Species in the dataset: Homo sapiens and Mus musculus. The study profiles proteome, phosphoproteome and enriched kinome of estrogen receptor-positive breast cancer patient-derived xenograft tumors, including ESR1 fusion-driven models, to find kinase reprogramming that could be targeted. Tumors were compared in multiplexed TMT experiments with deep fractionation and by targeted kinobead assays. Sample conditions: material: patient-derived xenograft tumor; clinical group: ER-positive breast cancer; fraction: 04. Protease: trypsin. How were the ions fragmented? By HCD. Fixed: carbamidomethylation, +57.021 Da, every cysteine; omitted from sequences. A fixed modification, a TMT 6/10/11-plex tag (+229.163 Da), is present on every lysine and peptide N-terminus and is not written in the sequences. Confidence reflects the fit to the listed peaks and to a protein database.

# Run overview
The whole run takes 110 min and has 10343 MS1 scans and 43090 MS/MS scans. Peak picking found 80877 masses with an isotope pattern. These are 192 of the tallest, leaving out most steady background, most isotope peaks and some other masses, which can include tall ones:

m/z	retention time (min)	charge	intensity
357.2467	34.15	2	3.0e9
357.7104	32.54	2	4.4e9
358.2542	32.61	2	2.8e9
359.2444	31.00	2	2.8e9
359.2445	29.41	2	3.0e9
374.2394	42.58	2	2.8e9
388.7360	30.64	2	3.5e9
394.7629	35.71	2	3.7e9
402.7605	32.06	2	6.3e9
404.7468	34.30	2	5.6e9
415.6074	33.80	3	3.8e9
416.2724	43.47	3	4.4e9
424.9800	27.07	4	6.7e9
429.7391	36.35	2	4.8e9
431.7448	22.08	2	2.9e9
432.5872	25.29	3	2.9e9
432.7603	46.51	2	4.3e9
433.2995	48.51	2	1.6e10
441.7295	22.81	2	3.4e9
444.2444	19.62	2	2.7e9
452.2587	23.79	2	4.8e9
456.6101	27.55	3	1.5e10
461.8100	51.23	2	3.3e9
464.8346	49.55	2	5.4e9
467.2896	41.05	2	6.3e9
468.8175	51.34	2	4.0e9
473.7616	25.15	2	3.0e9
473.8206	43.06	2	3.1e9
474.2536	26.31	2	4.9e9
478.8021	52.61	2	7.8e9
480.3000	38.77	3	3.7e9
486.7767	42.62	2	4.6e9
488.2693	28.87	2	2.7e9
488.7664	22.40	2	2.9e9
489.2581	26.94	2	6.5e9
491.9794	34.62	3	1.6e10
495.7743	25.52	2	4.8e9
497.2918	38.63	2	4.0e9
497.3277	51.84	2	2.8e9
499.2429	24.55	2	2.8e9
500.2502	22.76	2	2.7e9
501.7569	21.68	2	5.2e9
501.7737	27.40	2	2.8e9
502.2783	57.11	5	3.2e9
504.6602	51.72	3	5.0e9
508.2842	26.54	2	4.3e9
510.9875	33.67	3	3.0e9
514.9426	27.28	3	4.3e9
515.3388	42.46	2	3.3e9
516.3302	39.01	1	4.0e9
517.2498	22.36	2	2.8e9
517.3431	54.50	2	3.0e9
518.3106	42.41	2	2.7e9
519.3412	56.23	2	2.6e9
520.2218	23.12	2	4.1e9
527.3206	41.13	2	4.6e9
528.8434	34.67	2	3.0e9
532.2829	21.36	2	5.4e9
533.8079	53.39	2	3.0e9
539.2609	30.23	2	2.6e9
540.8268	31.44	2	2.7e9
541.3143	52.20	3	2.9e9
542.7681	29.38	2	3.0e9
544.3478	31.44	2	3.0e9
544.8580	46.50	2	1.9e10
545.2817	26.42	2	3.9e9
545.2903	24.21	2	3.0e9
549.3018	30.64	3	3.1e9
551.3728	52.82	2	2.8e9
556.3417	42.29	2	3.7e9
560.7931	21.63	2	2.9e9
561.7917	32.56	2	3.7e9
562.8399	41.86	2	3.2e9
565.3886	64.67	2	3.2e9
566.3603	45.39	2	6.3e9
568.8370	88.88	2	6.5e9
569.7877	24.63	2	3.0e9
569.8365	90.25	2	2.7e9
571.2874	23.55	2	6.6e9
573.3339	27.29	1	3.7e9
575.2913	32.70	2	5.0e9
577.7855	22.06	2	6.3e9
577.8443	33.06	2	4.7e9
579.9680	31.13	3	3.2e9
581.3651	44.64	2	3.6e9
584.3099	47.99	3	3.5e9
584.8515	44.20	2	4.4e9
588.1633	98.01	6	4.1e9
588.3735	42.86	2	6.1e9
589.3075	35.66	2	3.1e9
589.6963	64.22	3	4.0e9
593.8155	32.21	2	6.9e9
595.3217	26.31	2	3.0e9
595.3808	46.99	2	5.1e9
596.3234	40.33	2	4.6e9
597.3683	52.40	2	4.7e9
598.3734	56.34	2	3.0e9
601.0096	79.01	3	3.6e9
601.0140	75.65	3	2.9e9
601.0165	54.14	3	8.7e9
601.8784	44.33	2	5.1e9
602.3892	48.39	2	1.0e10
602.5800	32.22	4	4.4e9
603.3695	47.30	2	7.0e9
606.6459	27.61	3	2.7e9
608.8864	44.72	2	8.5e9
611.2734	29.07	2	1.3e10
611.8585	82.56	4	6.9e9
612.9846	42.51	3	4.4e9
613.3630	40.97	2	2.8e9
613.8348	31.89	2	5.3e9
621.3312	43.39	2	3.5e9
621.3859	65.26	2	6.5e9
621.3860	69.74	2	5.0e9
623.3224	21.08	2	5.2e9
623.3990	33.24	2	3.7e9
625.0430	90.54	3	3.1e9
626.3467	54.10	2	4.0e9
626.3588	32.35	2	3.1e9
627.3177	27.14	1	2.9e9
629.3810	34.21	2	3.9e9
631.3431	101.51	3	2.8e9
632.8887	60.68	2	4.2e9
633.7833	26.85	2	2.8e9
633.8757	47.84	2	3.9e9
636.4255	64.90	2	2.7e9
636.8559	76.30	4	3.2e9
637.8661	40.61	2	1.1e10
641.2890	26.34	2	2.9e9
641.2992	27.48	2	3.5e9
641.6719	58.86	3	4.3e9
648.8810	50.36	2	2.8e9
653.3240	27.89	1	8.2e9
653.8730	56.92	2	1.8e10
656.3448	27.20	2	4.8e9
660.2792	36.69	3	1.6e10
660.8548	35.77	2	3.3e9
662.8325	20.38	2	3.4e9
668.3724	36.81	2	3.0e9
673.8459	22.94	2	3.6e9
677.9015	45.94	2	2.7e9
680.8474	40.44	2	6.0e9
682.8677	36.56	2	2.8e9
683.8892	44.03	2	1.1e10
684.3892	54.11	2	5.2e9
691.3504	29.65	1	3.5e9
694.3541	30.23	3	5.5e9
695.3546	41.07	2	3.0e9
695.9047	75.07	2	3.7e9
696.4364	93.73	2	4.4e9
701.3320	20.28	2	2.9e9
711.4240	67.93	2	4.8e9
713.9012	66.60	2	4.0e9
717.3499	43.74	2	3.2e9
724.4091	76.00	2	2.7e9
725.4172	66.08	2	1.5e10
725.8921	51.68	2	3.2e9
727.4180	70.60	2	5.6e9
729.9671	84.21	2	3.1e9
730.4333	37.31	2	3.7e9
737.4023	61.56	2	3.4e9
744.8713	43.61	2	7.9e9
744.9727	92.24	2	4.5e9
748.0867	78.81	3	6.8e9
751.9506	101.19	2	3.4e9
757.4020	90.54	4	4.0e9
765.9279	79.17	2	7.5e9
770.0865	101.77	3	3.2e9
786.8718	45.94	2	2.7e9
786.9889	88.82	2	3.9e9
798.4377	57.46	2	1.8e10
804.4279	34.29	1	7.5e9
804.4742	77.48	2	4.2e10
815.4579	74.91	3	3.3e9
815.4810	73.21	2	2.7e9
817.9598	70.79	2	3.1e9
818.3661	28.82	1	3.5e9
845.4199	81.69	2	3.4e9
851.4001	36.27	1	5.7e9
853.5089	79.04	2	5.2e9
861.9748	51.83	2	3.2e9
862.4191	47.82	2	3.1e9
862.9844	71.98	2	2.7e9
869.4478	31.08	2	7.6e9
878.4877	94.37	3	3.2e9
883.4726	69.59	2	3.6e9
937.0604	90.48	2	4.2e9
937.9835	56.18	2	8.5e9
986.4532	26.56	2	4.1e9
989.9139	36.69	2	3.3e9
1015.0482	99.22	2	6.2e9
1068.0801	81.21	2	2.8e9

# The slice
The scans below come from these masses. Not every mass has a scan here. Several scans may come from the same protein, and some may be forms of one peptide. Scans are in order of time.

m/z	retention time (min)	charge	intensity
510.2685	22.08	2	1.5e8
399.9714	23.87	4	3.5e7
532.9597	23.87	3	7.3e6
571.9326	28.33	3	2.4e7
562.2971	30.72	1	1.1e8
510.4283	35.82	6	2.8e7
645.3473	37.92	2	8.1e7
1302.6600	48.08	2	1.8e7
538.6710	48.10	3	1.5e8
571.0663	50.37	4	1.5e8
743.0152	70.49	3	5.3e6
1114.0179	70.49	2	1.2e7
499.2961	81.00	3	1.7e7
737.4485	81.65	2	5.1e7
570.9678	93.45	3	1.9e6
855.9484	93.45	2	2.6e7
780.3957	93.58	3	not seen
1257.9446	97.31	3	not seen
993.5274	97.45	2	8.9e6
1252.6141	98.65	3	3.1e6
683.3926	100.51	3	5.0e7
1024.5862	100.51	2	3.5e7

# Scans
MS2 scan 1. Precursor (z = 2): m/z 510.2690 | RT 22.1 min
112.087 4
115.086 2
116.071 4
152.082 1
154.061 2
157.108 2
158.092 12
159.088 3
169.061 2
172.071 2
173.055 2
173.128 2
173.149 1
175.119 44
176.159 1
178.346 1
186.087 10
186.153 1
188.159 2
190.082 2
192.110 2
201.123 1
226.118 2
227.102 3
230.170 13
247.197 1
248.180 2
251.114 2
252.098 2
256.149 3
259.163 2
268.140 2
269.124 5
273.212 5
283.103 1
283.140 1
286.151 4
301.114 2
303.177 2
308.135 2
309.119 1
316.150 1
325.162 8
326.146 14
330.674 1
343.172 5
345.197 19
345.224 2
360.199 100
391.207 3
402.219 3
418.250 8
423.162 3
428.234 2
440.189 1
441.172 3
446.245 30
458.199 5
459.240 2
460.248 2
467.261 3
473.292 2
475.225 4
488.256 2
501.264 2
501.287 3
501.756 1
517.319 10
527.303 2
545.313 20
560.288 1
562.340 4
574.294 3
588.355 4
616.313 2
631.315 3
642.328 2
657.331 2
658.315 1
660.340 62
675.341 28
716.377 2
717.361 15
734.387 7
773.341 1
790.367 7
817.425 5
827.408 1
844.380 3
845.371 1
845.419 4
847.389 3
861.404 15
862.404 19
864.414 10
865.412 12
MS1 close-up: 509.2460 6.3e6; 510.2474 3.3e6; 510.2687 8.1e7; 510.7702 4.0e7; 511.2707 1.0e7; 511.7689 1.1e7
Assignments: 112.087 R-NH3 immonium, 157.108 y1-H2O, 158.092 y1-NH3, 173.055 internal-DG, 173.128 internal-TV-CO, 175.119 y1, 186.087 internal-GQ, 201.123 internal-TV, 230.170 whole tag, 286.151 y2-NH3, 301.114 internal-DGQ, 303.177 y2, 316.150 internal-TVD, 343.172 y3-NH3, 345.197 b1, 360.199 y3, 418.250 a2, 428.234 b2-H2O, 446.245 b2, 458.199 y4-NH3, 475.225 y4, 501.264 precursor-H2O(2+), 501.756 precursor-NH3(2+), 517.319 a3, 527.303 b3-H2O, 545.313 b3, 574.294 y5, 642.328 b4-H2O, 657.331 y6-H2O, 658.315 y6-NH3, 660.340 b4, 675.341 y6, 717.361 b5, 817.425 a6, 827.408 b6-H2O, 845.419 b6
Suggested sequence: DTVDGQR
How sure: near certain, 99%
Protein: GRIP1-associated protein 1 (GRIPAP1, Q4V328, Homo sapiens)

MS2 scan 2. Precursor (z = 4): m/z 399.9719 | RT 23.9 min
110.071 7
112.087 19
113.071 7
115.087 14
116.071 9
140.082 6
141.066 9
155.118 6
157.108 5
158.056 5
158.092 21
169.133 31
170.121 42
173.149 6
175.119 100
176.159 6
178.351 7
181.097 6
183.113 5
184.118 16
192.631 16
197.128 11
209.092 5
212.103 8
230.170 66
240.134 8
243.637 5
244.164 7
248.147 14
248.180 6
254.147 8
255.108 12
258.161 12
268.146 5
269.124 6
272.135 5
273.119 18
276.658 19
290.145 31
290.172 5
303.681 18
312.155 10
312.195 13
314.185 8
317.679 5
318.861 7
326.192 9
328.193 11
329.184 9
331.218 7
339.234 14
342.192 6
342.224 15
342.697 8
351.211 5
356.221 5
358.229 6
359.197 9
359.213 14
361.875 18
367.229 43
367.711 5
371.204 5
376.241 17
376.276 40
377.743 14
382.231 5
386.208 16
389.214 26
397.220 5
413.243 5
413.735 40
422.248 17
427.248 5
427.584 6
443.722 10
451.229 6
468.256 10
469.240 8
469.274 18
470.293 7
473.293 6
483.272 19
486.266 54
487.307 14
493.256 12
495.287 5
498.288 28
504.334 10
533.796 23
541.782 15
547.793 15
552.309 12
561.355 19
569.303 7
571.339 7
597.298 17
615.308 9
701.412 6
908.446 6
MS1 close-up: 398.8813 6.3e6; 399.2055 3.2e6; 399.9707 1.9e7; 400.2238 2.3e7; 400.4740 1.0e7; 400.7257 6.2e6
Assignments: 112.087 R-NH3 immonium, 157.108 y1-H2O, 158.092 y1-NH3, 175.119 y1, 230.170 whole tag, 243.637 y4(2+), 258.161 b2(2+), 272.135 y2-H2O, 273.119 y2-NH3, 290.145 y2, 312.155 internal-PVD, 328.193 b6(3+), 331.218 a1, 356.221 b4(2+), 359.213 b1, 371.204 b7(3+), 386.208 y6(2+), 389.214 y3, 413.735 b5(2+), 443.722 y7(2+), 468.256 y4-H2O, 469.240 y4-NH3, 483.272 b6-NH3(2+), 486.266 y4, 493.256 y8(2+), 498.288 b2-NH3, 541.782 y9(2+), 547.793 b7-NH3(2+), 597.298 y5-H2O, 615.308 y5
Suggested sequence: ERPVDREPVDR
How sure: near certain, 99%
Protein: Tether containing UBX domain for GLUT4 (ASPSCR1, Q9BZE9, Homo sapiens)

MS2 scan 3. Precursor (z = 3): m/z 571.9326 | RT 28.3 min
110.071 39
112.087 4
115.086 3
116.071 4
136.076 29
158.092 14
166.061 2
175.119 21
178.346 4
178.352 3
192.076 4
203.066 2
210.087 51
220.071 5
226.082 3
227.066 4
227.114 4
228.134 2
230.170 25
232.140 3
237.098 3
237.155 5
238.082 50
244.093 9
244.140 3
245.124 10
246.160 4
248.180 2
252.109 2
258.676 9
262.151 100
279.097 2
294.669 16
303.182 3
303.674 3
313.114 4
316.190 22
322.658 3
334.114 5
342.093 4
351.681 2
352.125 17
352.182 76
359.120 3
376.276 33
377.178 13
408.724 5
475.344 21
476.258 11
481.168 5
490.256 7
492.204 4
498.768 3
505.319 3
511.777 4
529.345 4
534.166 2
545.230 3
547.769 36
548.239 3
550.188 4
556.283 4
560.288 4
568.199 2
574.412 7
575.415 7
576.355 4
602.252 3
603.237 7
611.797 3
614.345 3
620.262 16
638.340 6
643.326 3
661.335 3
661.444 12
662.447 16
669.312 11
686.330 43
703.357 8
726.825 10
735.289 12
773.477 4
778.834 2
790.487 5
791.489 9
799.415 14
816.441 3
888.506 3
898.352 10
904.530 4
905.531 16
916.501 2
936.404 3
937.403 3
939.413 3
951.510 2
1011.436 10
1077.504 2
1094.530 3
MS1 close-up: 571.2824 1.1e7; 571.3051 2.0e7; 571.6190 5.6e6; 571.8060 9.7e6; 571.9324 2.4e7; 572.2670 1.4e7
Assignments: 112.087 R-NH3 immonium, 136.076 Y immonium, 158.092 y1-NH3, 175.119 y1, 203.066 internal-DS, 230.170 whole tag, 237.155 b2(2+), 244.093 internal-DQ, 244.140 y2-H2O, 245.124 y2-NH3, 262.151 y2, 279.097 internal-YD, 294.669 b3(2+), 352.182 b4(2+), 359.120 internal-DQD, 377.178 y3, 408.724 b5(2+), 490.256 b6(2+), 492.204 y4, 547.769 b7(2+), 602.252 y5-H2O, 603.237 y5-NH3, 611.797 b8(2+), 620.262 y5, 669.312 b9(2+), 686.330 b4-NH3, 703.357 b4, 726.825 b10(2+), 735.289 y6, 799.415 b5-NH3, 816.441 b5, 898.352 y7, 1011.436 y8, 1077.504 b7-NH3, 1094.530 b7
Suggested sequence: SRDDLYDQDDSR
How sure: near certain, 99%
Protein: Lipolysis-stimulated lipoprotein receptor (LSR, Q86X29, Homo sapiens)

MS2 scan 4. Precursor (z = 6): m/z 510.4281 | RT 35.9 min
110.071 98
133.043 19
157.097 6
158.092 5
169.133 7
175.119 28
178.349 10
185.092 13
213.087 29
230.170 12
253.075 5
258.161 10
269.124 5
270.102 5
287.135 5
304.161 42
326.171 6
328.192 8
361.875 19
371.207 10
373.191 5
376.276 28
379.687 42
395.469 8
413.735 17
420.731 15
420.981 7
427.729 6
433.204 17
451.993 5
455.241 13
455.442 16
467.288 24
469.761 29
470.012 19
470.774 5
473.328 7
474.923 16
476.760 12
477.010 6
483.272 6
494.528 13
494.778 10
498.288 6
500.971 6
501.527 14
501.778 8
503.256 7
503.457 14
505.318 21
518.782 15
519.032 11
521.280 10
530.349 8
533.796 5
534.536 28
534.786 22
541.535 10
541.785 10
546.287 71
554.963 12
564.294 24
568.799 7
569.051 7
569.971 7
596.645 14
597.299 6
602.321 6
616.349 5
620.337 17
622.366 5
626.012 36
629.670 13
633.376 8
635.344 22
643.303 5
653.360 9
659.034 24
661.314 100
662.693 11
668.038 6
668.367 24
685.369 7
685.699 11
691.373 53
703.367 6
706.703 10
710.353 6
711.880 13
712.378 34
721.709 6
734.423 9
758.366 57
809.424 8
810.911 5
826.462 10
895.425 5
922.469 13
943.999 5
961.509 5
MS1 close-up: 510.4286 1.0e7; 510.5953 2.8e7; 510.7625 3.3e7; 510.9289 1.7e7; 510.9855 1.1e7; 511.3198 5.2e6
Compared with scan 2, the neutral mass is about 1460.67 Da heavier. The peaks in common include that scan's b2(2+), b5(2+), b6(3+), b7(3+) and y1.
Assignments: 110.071 H immonium, 133.043 C(cam) immonium, 158.092 y1-NH3, 175.119 y1, 185.092 internal-PD-CO, 213.087 internal-PD, 230.170 whole tag, 258.161 b2(2+), 287.135 y2-NH3, 304.161 y2, 326.171 internal-EPV, 328.192 b6(3+), 371.207 b7(3+), 379.687 y6(2+), 413.735 b5(2+), 433.204 y3, 474.923 b10(3+), 483.272 b6-NH3(2+), 498.288 b2-NH3, 546.287 y4, 569.971 b12(3+), 597.299 internal-PVDRE, 602.321 b13(3+), 635.344 b14(3+), 643.303 y5-H2O, 661.314 y5, 668.367 b15(3+), 703.367 b10-NH3(2+), 711.880 b10(2+), 721.709 b16(3+), 758.366 y6, 826.462 b5, 895.425 y7, 943.999 b14-NH3(2+)
Suggested sequence: ERPVDREPVDREPVVCHPDLEER
How sure: near certain, 99%
Protein: Tether containing UBX domain for GLUT4 (ASPSCR1, Q9BZE9, Homo sapiens)

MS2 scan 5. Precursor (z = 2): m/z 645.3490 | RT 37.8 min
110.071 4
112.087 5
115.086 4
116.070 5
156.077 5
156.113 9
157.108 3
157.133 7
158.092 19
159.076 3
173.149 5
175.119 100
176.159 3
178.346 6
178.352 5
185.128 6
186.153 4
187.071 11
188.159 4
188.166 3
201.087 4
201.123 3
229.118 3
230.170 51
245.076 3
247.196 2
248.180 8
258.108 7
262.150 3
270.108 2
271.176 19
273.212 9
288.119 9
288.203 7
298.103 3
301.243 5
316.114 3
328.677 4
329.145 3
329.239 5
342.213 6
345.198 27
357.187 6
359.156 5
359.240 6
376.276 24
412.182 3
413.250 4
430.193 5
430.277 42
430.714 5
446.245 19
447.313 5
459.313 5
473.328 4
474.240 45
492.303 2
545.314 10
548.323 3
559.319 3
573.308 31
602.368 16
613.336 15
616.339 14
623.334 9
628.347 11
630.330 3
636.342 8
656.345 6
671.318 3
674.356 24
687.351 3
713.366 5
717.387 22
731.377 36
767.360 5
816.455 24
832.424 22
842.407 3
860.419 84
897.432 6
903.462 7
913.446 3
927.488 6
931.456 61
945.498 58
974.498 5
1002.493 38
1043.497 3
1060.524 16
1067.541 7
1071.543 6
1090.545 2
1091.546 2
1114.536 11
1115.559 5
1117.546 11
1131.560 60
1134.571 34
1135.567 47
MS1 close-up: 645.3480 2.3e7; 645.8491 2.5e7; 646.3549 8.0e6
Assignments: 112.087 R-NH3 immonium, 157.108 y1-H2O, 157.133 internal-AL-CO, 158.092 y1-NH3, 159.076 internal-TG, 175.119 y1, 185.128 internal-AL, 187.071 internal-GE, 201.087 internal-EA, 201.123 internal-VT, 229.118 internal-EV, 230.170 whole tag, 258.108 internal-GEA, 270.108 internal-TGE-H2O, 271.176 y2-NH3, 288.119 internal-TGE, 288.203 y2, 329.145 internal-GEAA, 342.213 y3-NH3, 345.198 b1, 359.156 internal-TGEA, 359.240 y3, 413.250 y4-NH3, 430.277 y4, 446.245 a2, 474.240 b2, 545.314 a3, 559.319 y5, 573.308 b3, 616.339 y6, 636.342 precursor-H2O(2+), 656.345 b4-H2O, 674.356 b4, 713.366 b5-H2O, 717.387 y7, 731.377 b5, 816.455 y8, 832.424 a6, 842.407 b6-H2O, 860.419 b6, 903.462 a7, 913.446 b7-H2O, 927.488 y9-H2O, 931.456 b7, 945.498 y9, 974.498 a8, 1002.493 b8
Suggested sequence: DEVTGEAALR
How sure: near certain, 99%
Protein: Tether containing UBX domain for GLUT4 (ASPSCR1, Q9BZE9, Homo sapiens)

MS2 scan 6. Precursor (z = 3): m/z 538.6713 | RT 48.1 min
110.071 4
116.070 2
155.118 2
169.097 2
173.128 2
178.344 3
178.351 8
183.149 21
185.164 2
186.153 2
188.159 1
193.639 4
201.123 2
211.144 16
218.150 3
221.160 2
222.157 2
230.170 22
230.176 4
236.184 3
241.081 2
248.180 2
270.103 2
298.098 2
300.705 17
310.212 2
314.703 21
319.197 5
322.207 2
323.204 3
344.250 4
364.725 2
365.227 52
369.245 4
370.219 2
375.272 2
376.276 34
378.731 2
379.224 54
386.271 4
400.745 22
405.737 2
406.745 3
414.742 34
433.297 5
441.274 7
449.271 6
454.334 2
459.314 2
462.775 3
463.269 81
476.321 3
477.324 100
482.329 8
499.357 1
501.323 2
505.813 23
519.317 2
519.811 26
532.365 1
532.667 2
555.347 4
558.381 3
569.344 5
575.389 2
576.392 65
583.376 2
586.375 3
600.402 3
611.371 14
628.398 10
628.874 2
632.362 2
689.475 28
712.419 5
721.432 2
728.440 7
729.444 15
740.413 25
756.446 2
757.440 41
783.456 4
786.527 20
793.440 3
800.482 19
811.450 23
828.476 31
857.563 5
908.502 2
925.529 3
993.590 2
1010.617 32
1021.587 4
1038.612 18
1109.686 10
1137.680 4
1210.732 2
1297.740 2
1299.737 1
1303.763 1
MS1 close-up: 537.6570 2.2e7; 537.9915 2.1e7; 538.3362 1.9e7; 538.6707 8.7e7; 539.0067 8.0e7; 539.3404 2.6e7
Assignments: 169.097 internal-AP, 173.128 internal-VT-CO, 183.149 internal-PL-CO, 193.639 b1(2+), 201.123 internal-VT, 211.144 internal-PL, 230.170 whole tag, 310.212 internal-PLV, 314.703 b3(2+), 370.219 b4-H2O(2+), 376.276 y1, 379.224 b4(2+), 386.271 b1, 405.737 b5-H2O(2+), 414.742 b5(2+), 459.314 y2-H2O, 463.269 b6(2+), 477.324 y2, 482.329 b2-NH3, 499.357 b2, 519.811 b7(2+), 532.667 precursor-H2O(3+), 558.381 y3-H2O, 569.344 b8(2+), 576.392 y3, 600.402 a3, 611.371 b3-NH3, 628.398 b3, 689.475 y4, 729.444 a4, 740.413 b4-NH3, 757.440 b4, 786.527 y5, 800.482 a5, 811.450 b5-NH3, 828.476 b5, 857.563 y6, 908.502 b6-NH3, 925.529 b6, 1010.617 a7, 1021.587 b7-NH3, 1038.612 b7, 1109.686 a8, 1137.680 b8, 1210.732 y9-H2O
Suggested sequence: RLEEAPLVTK
How sure: near certain, 99%
Protein: Tether containing UBX domain for GLUT4 (ASPSCR1, Q9BZE9, Homo sapiens)

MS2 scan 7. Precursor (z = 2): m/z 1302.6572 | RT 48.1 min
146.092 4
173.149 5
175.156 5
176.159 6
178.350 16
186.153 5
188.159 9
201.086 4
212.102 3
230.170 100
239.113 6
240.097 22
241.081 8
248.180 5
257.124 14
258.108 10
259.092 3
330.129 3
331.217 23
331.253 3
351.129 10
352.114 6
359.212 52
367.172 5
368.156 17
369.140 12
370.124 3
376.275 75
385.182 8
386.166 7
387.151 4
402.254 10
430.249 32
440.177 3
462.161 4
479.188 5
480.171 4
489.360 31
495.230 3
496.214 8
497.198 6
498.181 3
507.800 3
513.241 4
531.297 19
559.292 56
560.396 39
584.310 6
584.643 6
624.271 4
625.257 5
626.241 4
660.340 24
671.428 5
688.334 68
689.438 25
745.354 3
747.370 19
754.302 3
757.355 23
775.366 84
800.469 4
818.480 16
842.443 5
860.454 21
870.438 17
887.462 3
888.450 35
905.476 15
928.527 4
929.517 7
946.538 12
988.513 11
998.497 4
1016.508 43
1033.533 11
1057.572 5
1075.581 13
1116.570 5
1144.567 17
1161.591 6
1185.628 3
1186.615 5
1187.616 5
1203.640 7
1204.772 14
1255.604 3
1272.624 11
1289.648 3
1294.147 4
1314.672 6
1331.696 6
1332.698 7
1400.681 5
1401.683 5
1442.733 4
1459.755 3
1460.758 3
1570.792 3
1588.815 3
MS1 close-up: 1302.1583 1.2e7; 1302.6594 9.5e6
Assignments: 201.086 internal-AE, 230.170 whole tag, 240.097 internal-QE-H2O, 241.081 internal-EE-H2O, 257.124 internal-QQ, 258.108 internal-QE, 259.092 internal-EE, 330.129 internal-AEE, 331.217 a1, 359.212 b1, 368.156 internal-QQE-H2O, 369.140 internal-EQE-H2O, 376.275 y1, 385.182 internal-QQQ, 386.166 internal-QQE, 387.151 internal-EQE, 402.254 a2, 430.249 b2, 489.360 y2, 513.241 internal-QQQQ, 531.297 a3, 559.292 b3, 560.396 y3, 660.340 a4, 671.428 y4-H2O, 688.334 b4, 689.438 y4, 747.370 a5, 757.355 b5-H2O, 775.366 b5, 800.469 y5-H2O, 818.480 y5, 860.454 a6, 870.438 b6-H2O, 888.450 b6, 928.527 y6-H2O, 929.517 y6-NH3, 946.538 y6, 988.513 a7, 998.497 b7-H2O, 1016.508 b7, 1057.572 y7-H2O, 1075.581 y7, 1116.570 a8, 1144.567 b8, 1185.628 y8-H2O, 1186.615 y8-NH3, 1187.616 y8-NH3 isotope, 1203.640 y8, 1255.604 b9-NH3, 1272.624 b9, 1314.672 y9-NH3, 1331.696 y9, 1332.698 y9 isotope, 1400.681 b10, 1401.683 b10 isotope, 1442.733 y10-NH3, 1459.755 y10, 1460.758 y10 isotope, 1570.792 y11-NH3
Suggested sequence: EAEESLQQQQQEQEEALK at M+1
How sure: very likely, 90%
Protein: GRIP1-associated protein 1 (GRIPAP1, Q4V328, Homo sapiens)

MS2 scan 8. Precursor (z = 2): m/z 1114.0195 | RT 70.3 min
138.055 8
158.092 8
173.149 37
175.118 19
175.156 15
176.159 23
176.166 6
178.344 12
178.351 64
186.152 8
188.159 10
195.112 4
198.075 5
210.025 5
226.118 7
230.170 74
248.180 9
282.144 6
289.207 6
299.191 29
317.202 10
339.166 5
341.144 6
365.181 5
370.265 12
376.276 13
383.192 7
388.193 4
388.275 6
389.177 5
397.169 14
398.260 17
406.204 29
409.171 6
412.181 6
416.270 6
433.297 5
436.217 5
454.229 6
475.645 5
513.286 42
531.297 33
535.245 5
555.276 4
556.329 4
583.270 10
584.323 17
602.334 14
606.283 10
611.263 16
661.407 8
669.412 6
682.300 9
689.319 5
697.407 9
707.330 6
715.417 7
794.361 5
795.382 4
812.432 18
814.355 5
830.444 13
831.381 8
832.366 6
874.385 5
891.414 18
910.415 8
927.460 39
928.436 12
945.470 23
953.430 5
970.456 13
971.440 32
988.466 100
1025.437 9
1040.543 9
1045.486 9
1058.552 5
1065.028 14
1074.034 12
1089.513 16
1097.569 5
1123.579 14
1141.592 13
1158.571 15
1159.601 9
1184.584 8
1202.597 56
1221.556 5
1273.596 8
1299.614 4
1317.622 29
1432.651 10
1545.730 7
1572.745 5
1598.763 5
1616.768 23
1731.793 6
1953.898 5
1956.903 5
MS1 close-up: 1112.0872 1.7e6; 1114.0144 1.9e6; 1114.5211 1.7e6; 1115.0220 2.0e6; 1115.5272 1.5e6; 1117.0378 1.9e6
Assignments: 158.092 y1-NH3, 175.118 y1, 195.112 internal-PP, 230.170 whole tag, 282.144 internal-PPS, 383.192 internal-TPPS, 388.193 y4-H2O, 389.177 y4-NH3, 397.169 b1, 398.260 b2-H3PO4, 406.204 y4, 454.229 internal-PPSTA, 513.286 b3-H3PO4, 535.245 y5, 583.270 a3, 584.323 b4-H3PO4, 606.283 y6, 611.263 b3, 682.300 b4, 689.319 y7-H2O, 697.407 b5-H3PO4, 707.330 y7, 794.361 y8, 795.382 b5, 812.432 b6-H3PO4, 874.385 y9-NH3, 891.414 y9, 910.415 b6, 927.460 b7-H3PO4, 970.456 y10-H2O, 971.440 y10-NH3, 988.466 y10, 1025.437 b7, 1040.543 b8-H3PO4, 1065.028 precursor-H3PO4(2+), 1089.513 y11, 1141.592 b9-H3PO4, 1184.584 y12-H2O, 1202.597 y12, 1221.556 b9-H2O, 1299.614 y13-H2O, 1317.622 y13, 1432.651 y14, 1545.730 y15, 1598.763 y16-H2O, 1616.768 y16, 1731.793 y17
Suggested sequence: S(ph)VDALDDLTPPSTAESGSR
How sure: near certain, 98%
Protein: Lipolysis-stimulated lipoprotein receptor (LSR, Q86X29, Homo sapiens)

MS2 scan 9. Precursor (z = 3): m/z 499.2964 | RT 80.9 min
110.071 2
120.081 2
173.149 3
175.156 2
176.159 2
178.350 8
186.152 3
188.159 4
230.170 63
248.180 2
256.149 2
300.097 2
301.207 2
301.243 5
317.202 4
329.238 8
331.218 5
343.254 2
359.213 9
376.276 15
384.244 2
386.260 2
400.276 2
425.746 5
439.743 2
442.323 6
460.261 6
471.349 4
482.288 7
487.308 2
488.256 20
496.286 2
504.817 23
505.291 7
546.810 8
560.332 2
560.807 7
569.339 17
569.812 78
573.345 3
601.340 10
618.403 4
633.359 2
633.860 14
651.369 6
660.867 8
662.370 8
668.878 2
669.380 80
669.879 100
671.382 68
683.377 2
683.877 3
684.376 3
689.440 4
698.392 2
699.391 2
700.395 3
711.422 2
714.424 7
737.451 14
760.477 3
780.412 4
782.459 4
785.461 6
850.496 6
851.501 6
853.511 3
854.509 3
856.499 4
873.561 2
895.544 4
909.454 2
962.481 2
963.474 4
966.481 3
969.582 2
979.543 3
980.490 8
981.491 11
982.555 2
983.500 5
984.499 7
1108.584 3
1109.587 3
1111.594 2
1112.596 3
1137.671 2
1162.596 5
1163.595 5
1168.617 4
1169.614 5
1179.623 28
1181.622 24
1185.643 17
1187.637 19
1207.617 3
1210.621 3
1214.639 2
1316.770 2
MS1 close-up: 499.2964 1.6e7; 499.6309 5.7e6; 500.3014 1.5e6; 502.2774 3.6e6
Assignments: 230.170 whole tag, 331.218 a1, 359.213 b1, 376.276 y1, 460.261 a2, 488.256 b2, 504.817 y7(2+), 560.332 y8-H2O(2+), 569.339 y8(2+), 573.345 a3, 601.340 b3, 711.422 y4, 714.424 b4, 782.459 y5, 785.461 b5, 856.499 b6, 895.544 y6, 969.582 b7, 1137.671 y8
Suggested sequence: EEILAALEK and a sodium ion in place of a proton (+21.982 Da), position not fixed by the fragments
How sure: very likely, 90%
Protein: Prosaposin (Psap, Q61207, Mus musculus)

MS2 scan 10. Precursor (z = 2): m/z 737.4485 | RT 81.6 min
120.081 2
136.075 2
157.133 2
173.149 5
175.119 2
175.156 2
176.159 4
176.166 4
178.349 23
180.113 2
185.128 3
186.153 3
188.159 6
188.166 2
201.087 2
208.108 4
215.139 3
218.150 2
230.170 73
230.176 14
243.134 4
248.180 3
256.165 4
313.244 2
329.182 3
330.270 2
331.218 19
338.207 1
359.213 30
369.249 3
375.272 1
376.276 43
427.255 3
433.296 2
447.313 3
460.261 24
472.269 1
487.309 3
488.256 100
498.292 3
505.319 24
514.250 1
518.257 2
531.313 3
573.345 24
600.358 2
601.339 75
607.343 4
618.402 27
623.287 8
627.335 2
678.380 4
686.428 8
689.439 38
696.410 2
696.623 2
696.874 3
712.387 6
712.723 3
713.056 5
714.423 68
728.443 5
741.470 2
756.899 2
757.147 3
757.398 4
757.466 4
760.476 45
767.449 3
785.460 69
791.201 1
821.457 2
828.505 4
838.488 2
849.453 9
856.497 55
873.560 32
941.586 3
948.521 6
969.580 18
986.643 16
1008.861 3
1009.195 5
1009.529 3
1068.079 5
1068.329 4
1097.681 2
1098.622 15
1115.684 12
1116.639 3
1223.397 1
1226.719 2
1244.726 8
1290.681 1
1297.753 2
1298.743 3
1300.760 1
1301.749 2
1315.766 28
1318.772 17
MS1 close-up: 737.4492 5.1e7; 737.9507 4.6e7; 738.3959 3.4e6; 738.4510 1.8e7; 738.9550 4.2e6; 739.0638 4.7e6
Against scan 9, this peptide measures about 21.98 Da lighter. Recurring here: that scan's b1, b2, b3, b4, b5, b6, b7 and y1. Shifted by that mass: that scan's y4 to 689.439, y5 to 760.476, y6 to 873.560, y8 to 1115.684.
Assignments: 157.133 internal-LA-CO, 185.128 internal-LA, 215.139 internal-EI-CO, 230.170 whole tag, 243.134 internal-EI, 256.165 internal-LAA, 331.218 a1, 359.213 b1, 369.249 internal-ILAA, 376.276 y1, 427.255 internal-EILA, 460.261 a2, 487.309 y2-H2O, 488.256 b2, 505.319 y2, 573.345 a3, 601.339 b3, 618.402 y3, 686.428 a4, 689.439 y4, 696.410 b4-H2O, 714.423 b4, 728.443 precursor-H2O(2+), 757.466 a5, 760.476 y5, 767.449 b5-H2O, 785.460 b5, 828.505 a6, 838.488 b6-H2O, 856.497 b6, 873.560 y6, 941.586 a7, 969.580 b7, 986.643 y7, 1097.681 y8-H2O, 1098.622 b8, 1115.684 y8
Suggested sequence: EEILAALEK
How sure: near certain, 99%
Protein: Prosaposin (Psap, Q61207, Mus musculus)

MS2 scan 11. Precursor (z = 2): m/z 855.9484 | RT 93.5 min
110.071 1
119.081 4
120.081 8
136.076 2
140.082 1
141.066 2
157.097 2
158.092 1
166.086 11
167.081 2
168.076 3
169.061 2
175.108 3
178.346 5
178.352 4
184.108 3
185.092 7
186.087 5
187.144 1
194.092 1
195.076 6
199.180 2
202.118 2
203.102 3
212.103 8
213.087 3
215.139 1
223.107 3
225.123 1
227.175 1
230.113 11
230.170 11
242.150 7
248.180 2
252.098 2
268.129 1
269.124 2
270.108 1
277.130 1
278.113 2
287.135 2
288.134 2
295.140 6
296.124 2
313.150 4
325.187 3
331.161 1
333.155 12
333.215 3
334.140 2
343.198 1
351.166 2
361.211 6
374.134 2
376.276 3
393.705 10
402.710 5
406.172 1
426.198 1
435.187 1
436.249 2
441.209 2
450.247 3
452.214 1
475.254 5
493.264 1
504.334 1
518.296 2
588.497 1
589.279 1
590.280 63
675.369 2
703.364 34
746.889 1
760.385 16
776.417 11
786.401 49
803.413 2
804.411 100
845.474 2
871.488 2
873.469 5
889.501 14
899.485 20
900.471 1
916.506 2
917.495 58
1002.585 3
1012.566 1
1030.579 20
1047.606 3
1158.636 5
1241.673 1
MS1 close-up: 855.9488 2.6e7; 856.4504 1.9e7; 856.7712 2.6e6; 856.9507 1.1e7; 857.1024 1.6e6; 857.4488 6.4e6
Assignments: 120.081 F immonium, 158.092 internal-QG-CO, 166.086 y1, 175.108 internal-TT-CO, 185.092 internal-TT-H2O, 186.087 internal-QG, 187.144 internal-LT-CO, 199.180 internal-II-CO, 202.118 internal-QT-CO, 203.102 internal-TT, 212.103 internal-QT-H2O, 215.139 internal-LT, 223.107 y2, 227.175 internal-II, 230.113 internal-QT, 230.170 whole tag, 242.150 internal-IQ, 269.124 internal-TQG-H2O, 287.135 internal-TQG, 313.150 internal-QTT-H2O, 325.187 internal-IQT-H2O, 331.161 internal-QTT, 333.155 y3-H2O, 333.215 a1, 334.140 y3-NH3, 343.198 internal-IQT, 351.166 y3, 361.211 b1, 435.187 y4-NH3, 452.214 y4, 475.254 b2, 590.280 b3, 675.369 a4, 703.364 b4, 776.417 a5, 786.401 b5-H2O, 804.411 b5, 889.501 a6, 899.485 b6-H2O, 900.471 b6-NH3, 917.495 b6, 1002.585 a7, 1012.566 b7-H2O, 1030.579 b7, 1158.636 b8, 1241.673 b9-H2O
Suggested sequence: MNDLTIIQTTQGF
How sure: near certain, 99%
Protein: Phosphopentomutase (PGM2, Q96G03, Homo sapiens)

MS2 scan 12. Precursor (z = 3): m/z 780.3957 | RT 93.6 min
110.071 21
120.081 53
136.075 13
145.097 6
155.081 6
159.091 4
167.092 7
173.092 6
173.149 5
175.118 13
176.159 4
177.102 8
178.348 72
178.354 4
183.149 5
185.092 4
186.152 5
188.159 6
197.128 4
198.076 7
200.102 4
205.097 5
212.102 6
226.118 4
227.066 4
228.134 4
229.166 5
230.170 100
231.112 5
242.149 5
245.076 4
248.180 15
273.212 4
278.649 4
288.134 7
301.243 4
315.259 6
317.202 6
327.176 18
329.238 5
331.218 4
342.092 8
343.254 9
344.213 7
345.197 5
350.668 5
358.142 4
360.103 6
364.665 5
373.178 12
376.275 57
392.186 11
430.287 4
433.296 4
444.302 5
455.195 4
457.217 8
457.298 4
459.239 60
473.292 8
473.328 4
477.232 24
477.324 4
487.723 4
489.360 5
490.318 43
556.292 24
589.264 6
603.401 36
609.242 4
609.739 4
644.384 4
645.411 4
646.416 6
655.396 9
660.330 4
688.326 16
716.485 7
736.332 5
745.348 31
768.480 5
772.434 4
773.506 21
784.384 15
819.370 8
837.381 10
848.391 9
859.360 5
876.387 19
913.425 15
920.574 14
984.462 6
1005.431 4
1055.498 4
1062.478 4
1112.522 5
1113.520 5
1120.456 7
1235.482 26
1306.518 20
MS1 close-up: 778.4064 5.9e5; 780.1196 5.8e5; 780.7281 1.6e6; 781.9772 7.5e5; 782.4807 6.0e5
Assignments: 120.081 F immonium, 230.170 whole tag, 317.202 b1, 342.092 internal-EDD-H2O, 360.103 internal-EDD, 376.275 y1, 473.292 y2-NH3, 477.232 b2, 490.318 y2, 603.401 y3, 660.330 a4, 688.326 b4, 716.485 y4, 745.348 b5, 773.506 y5, 848.391 a6, 859.360 b6-NH3, 876.387 b6, 920.574 y6, 1005.431 b7, 1120.456 b8, 1235.482 b9, 1306.518 b10
Suggested sequence: SCPNGMEDDAIFGILNK
How sure: near certain, 99%
Protein: Protein phosphatase Slingshot homolog 1 (SSH1, Q8WYL5, Homo sapiens)

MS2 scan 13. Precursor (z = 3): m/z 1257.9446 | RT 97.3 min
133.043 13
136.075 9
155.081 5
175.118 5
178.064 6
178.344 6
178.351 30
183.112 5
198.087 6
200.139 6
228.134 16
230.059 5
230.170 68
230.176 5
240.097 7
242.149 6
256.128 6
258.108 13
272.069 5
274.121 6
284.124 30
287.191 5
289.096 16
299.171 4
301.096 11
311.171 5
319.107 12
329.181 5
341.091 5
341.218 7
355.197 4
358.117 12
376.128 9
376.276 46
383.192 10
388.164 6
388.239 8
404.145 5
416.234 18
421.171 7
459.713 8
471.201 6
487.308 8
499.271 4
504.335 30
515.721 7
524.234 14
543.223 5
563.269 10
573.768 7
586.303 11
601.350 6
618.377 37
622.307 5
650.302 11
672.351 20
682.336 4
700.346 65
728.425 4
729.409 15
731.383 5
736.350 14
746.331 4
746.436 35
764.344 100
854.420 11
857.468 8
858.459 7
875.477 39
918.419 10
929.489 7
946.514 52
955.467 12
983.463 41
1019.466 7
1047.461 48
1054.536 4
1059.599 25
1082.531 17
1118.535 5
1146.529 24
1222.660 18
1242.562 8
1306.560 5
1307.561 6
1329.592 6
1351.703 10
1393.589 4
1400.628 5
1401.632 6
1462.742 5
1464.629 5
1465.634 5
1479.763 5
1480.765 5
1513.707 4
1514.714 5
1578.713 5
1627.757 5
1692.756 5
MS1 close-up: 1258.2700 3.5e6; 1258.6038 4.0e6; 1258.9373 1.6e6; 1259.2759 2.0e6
Assignments: 133.043 C(cam) immonium, 136.075 Y immonium, 155.081 internal-PG, 200.139 internal-LN-CO, 228.134 internal-LN, 230.170 whole tag, 240.097 internal-QE-H2O, 242.149 internal-LQ, 258.108 internal-QE, 274.121 internal-LC, 284.124 internal-PGE, 287.191 b1, 289.096 internal-CQ, 299.171 internal-ALN, 301.096 internal-CSA-H2O, 311.171 internal-QSL-H2O, 319.107 internal-CSA, 329.181 internal-QSL, 341.218 internal-LNL, 358.117 internal-CQS-H2O, 376.128 internal-CQS, 376.276 y1, 383.192 internal-PGEV, 388.164 internal-NLC, 388.239 a2, 416.234 b2, 421.171 internal-QEY, 487.308 y2-NH3, 499.271 b3-CH4SO, 504.335 y2, 543.223 internal-PGEVC, 563.269 b3, 586.303 b4-CH4SO, 601.350 y3-NH3, 618.377 y3, 622.307 a4, 650.302 b4, 700.346 b5-CH4SO, 728.425 y4-H2O, 729.409 y4-NH3, 731.383 y10-H2O(2+), 736.350 a5, 746.331 b5-H2O, 746.436 y4, 764.344 b5, 854.420 b7-CH4SO, 857.468 y5-H2O, 858.459 y5-NH3, 875.477 y5, 918.419 b7, 929.489 y6-NH3, 946.514 y6, 983.463 b8-CH4SO, 1019.466 a8, 1047.461 b8, 1059.599 y7, 1082.531 b9-CH4SO, 1118.535 a9, 1146.529 b9, 1222.660 y8, 1242.562 b10-CH4SO, 1306.560 b10, 1307.561 b10 isotope, 1329.592 b11-CH4SO, 1351.703 y9, 1393.589 b11, 1400.628 b12-CH4SO, 1401.632 b12-CH4SO isotope, 1462.742 y10-NH3, 1464.629 b12, 1465.634 b12 isotope, 1479.763 y10, 1480.765 y10 isotope, 1513.707 b13-CH4SO, 1514.714 b13-CH4SO isotope, 1627.757 b14-CH4SO
Suggested sequence: GEM(ox)SNPGEVCSALNLCQSLQEYLAEQNQK
How sure: very likely, 90%
Protein: Prosaposin (Psap, Q61207, Mus musculus)

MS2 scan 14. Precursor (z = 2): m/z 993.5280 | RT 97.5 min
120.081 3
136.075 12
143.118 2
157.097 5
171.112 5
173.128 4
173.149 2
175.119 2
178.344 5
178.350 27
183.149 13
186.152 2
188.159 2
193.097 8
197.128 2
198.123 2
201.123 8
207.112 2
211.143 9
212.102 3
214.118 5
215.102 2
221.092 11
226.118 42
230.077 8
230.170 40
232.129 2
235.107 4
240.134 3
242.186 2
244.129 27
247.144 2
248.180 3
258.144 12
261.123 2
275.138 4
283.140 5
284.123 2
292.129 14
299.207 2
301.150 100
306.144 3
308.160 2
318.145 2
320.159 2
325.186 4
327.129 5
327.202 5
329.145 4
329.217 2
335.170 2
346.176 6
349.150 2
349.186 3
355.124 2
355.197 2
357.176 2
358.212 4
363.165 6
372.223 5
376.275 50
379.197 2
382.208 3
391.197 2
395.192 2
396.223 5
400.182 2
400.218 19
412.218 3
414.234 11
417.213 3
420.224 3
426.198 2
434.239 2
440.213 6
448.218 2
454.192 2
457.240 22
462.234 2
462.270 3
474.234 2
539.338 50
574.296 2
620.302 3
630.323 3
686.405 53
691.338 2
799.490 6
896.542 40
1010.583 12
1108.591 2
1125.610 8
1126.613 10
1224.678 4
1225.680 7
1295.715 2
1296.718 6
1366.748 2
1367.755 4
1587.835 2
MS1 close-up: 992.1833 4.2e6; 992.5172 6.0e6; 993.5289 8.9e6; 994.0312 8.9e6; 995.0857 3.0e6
Assignments: -
Suggested sequence: unassigned

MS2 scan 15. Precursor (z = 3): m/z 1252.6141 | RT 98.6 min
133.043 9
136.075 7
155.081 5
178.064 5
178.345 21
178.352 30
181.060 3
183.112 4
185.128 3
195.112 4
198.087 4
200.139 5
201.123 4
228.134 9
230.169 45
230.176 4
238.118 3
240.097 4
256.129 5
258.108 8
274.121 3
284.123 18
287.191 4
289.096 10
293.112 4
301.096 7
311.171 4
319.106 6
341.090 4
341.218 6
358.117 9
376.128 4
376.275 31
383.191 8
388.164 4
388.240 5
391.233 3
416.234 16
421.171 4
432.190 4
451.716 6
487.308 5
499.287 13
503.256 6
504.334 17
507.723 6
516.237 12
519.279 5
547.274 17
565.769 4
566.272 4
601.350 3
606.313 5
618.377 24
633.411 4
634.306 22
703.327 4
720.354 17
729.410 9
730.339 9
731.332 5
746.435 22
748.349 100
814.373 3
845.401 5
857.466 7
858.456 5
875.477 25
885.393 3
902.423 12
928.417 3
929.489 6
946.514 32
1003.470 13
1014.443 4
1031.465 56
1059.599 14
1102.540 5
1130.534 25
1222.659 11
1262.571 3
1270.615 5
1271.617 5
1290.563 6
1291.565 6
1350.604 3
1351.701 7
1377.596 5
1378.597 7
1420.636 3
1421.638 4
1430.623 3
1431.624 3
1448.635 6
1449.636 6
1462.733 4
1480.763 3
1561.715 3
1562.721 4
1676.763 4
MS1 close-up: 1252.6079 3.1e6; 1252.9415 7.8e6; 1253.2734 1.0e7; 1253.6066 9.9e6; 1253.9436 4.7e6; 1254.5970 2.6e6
Relative to scan 13, this peptide measures about 15.99 Da lighter. Shared peaks include scan 13's y2, y3, y4, y5, y6, y7, y8 and y9. Moved by the same mass: scan 13's b3 to 547.274, b4 to 634.306, b5 to 748.349, b7 to 902.423, b8 to 1031.465.
Assignments: 133.043 C(cam) immonium, 136.075 Y immonium, 155.081 internal-PG, 183.112 internal-SL-H2O, 185.128 internal-AL, 200.139 internal-LN-CO, 201.123 internal-SL, 228.134 internal-LN, 230.169 whole tag, 240.097 internal-QE-H2O, 258.108 internal-QE, 274.121 internal-LC, 284.123 internal-PGE, 287.191 b1, 289.096 internal-CQ, 293.112 internal-EY, 301.096 internal-CSA-H2O, 319.106 internal-CSA, 341.218 internal-LNL, 358.117 internal-CQS-H2O, 376.128 internal-CQS, 376.275 y1, 383.191 internal-PGEV, 388.164 internal-NLC, 388.240 a2, 416.234 b2, 421.171 internal-QEY, 432.190 internal-CSAL, 487.308 y2-NH3, 504.334 y2, 519.279 a3, 547.274 b3, 601.350 y3-NH3, 606.313 a4, 618.377 y3, 634.306 b4, 720.354 a5, 729.410 y4-NH3, 730.339 b5-H2O, 746.435 y4, 748.349 b5, 845.401 b6, 857.466 y5-H2O, 858.456 y5-NH3, 875.477 y5, 885.393 b7-NH3, 902.423 b7, 929.489 y6-NH3, 946.514 y6, 1003.470 a8, 1014.443 b8-NH3, 1031.465 b8, 1059.599 y7, 1102.540 a9, 1130.534 b9, 1222.659 y8, 1262.571 a10, 1290.563 b10, 1291.565 b10 isotope, 1351.701 y9, 1377.596 b11, 1378.597 b11 isotope, 1420.636 a12, 1421.638 a12 isotope, 1430.623 b12-H2O, 1431.624 b12-H2O isotope, 1448.635 b12, 1449.636 b12 isotope, 1462.733 y10-NH3, 1561.715 b13, 1562.721 b13 isotope
Suggested sequence: GEMSNPGEVCSALNLCQSLQEYLAEQNQK
How sure: very likely, 90%
Protein: Prosaposin (Psap, Q61207, Mus musculus)

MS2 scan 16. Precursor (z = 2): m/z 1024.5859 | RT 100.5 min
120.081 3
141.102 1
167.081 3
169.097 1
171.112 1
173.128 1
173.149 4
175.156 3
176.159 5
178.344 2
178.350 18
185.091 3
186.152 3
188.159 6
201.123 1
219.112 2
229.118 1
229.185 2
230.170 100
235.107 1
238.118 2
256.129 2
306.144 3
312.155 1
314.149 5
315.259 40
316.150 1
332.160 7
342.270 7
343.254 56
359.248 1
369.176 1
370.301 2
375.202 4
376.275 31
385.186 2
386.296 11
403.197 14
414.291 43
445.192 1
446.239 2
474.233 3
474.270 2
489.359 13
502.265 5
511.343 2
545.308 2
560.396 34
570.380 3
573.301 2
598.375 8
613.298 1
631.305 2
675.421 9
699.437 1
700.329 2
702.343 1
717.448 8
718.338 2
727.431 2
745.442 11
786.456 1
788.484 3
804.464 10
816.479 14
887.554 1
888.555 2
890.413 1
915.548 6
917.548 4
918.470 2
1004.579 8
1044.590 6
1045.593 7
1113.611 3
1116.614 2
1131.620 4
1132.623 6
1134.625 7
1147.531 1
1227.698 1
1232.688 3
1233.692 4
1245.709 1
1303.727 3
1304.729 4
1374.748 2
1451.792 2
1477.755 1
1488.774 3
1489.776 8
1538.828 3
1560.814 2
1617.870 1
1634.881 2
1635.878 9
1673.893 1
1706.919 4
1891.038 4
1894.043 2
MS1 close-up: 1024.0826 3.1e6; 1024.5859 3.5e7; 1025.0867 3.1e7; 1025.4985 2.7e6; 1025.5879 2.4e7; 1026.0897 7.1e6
Assignments: 120.081 F immonium, 141.102 internal-AP-CO, 167.081 internal-PS-H2O, 169.097 internal-AP, 171.112 internal-AV, 173.128 internal-SI-CO, 185.091 internal-PS, 201.123 internal-SI, 219.112 internal-FA, 229.118 internal-VE, 230.170 whole tag, 235.107 internal-SF, 238.118 internal-APS-H2O, 256.129 internal-APS, 306.144 internal-SFA, 314.149 internal-PSF-H2O, 315.259 a1, 316.150 internal-VES, 332.160 internal-PSF, 343.254 b1, 359.248 y1-NH3, 376.275 y1, 386.296 a2, 403.197 internal-APSF, 414.291 b2, 445.192 internal-SIED, 489.359 y2, 502.265 internal-PSFAV, 511.343 b3, 560.396 y3, 570.380 a4, 598.375 b4, 631.305 internal-PSFAVE, 675.421 y4, 717.448 a5, 727.431 b5-H2O, 745.442 b5, 786.456 y5-H2O, 788.484 a6, 804.464 y5, 816.479 b6, 887.554 a7, 915.548 b7, 917.548 y6, 1004.579 y7, 1044.590 b8, 1045.593 b8 isotope, 1113.611 b9-H2O, 1131.620 b9, 1132.623 b9 isotope, 1232.688 y9, 1233.692 y9 isotope, 1303.727 y10, 1304.729 y10 isotope, 1488.774 b12, 1634.881 y13
Suggested sequence: IAPSFAVESIEDALK
How sure: near certain, 99%
Protein: Carbamoyl-phosphate synthase [ammonia], mitochondrial (CPS1, P31327, Homo sapiens)

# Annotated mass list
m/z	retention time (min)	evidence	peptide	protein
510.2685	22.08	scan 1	DTVDGQR	GRIPAP1
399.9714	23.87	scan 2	ERPVDREPVDR	ASPSCR1
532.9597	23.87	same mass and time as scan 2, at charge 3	ERPVDREPVDR	ASPSCR1
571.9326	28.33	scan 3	SRDDLYDQDDSR	LSR
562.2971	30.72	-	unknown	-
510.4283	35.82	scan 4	ERPVDREPVDREPVVCHPDLEER	ASPSCR1
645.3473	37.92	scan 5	DEVTGEAALR	ASPSCR1
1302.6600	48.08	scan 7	EAEESLQQQQQEQEEALK at M+1	GRIPAP1
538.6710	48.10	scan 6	RLEEAPLVTK	ASPSCR1
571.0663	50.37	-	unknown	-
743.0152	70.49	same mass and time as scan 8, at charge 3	S(ph)VDALDDLTPPSTAESGSR	LSR
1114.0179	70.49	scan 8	S(ph)VDALDDLTPPSTAESGSR	LSR
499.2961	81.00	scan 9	EEILAALEK plus a sodium ion in place of a proton (+21.982 Da), site not determined	Psap
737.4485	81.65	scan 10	EEILAALEK	Psap
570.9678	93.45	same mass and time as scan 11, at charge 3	MNDLTIIQTTQGF	PGM2
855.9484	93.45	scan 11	MNDLTIIQTTQGF	PGM2
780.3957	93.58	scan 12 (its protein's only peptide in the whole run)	SCPNGMEDDAIFGILNK	SSH1 (rests on one peptide)
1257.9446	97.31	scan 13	GEM(ox)SNPGEVCSALNLCQSLQEYLAEQNQK	Psap
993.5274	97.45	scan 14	unknown	-
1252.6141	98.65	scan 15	GEMSNPGEVCSALNLCQSLQEYLAEQNQK	Psap
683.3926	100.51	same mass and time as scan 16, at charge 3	IAPSFAVESIEDALK	CPS1
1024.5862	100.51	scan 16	IAPSFAVESIEDALK	CPS1

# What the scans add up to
- Scans 1 and 7: 2 peptides of GRIP1-associated protein 1 (GRIPAP1, Q4V328, Homo sapiens). These scans cover residues 531-548 and 595-601 of its 841 residues.
- Scans 2, 4, 5 and 6: 4 peptides of Tether containing UBX domain for GLUT4 (ASPSCR1, Q9BZE9, Homo sapiens). These scans cover residues 143-152, 310-332 and 365-374 of its 553 residues.
- Scans 3 and 8: 2 peptides of Lipolysis-stimulated lipoprotein receptor (LSR, Q86X29, Homo sapiens). These scans cover residues 493-511 and 530-541 of its 649 residues.
- Scans 9, 10, 13 and 15: 2 peptides of Prosaposin (Psap, Q61207, Mus musculus). These scans cover residues 123-151 and 463-471 of its 557 residues.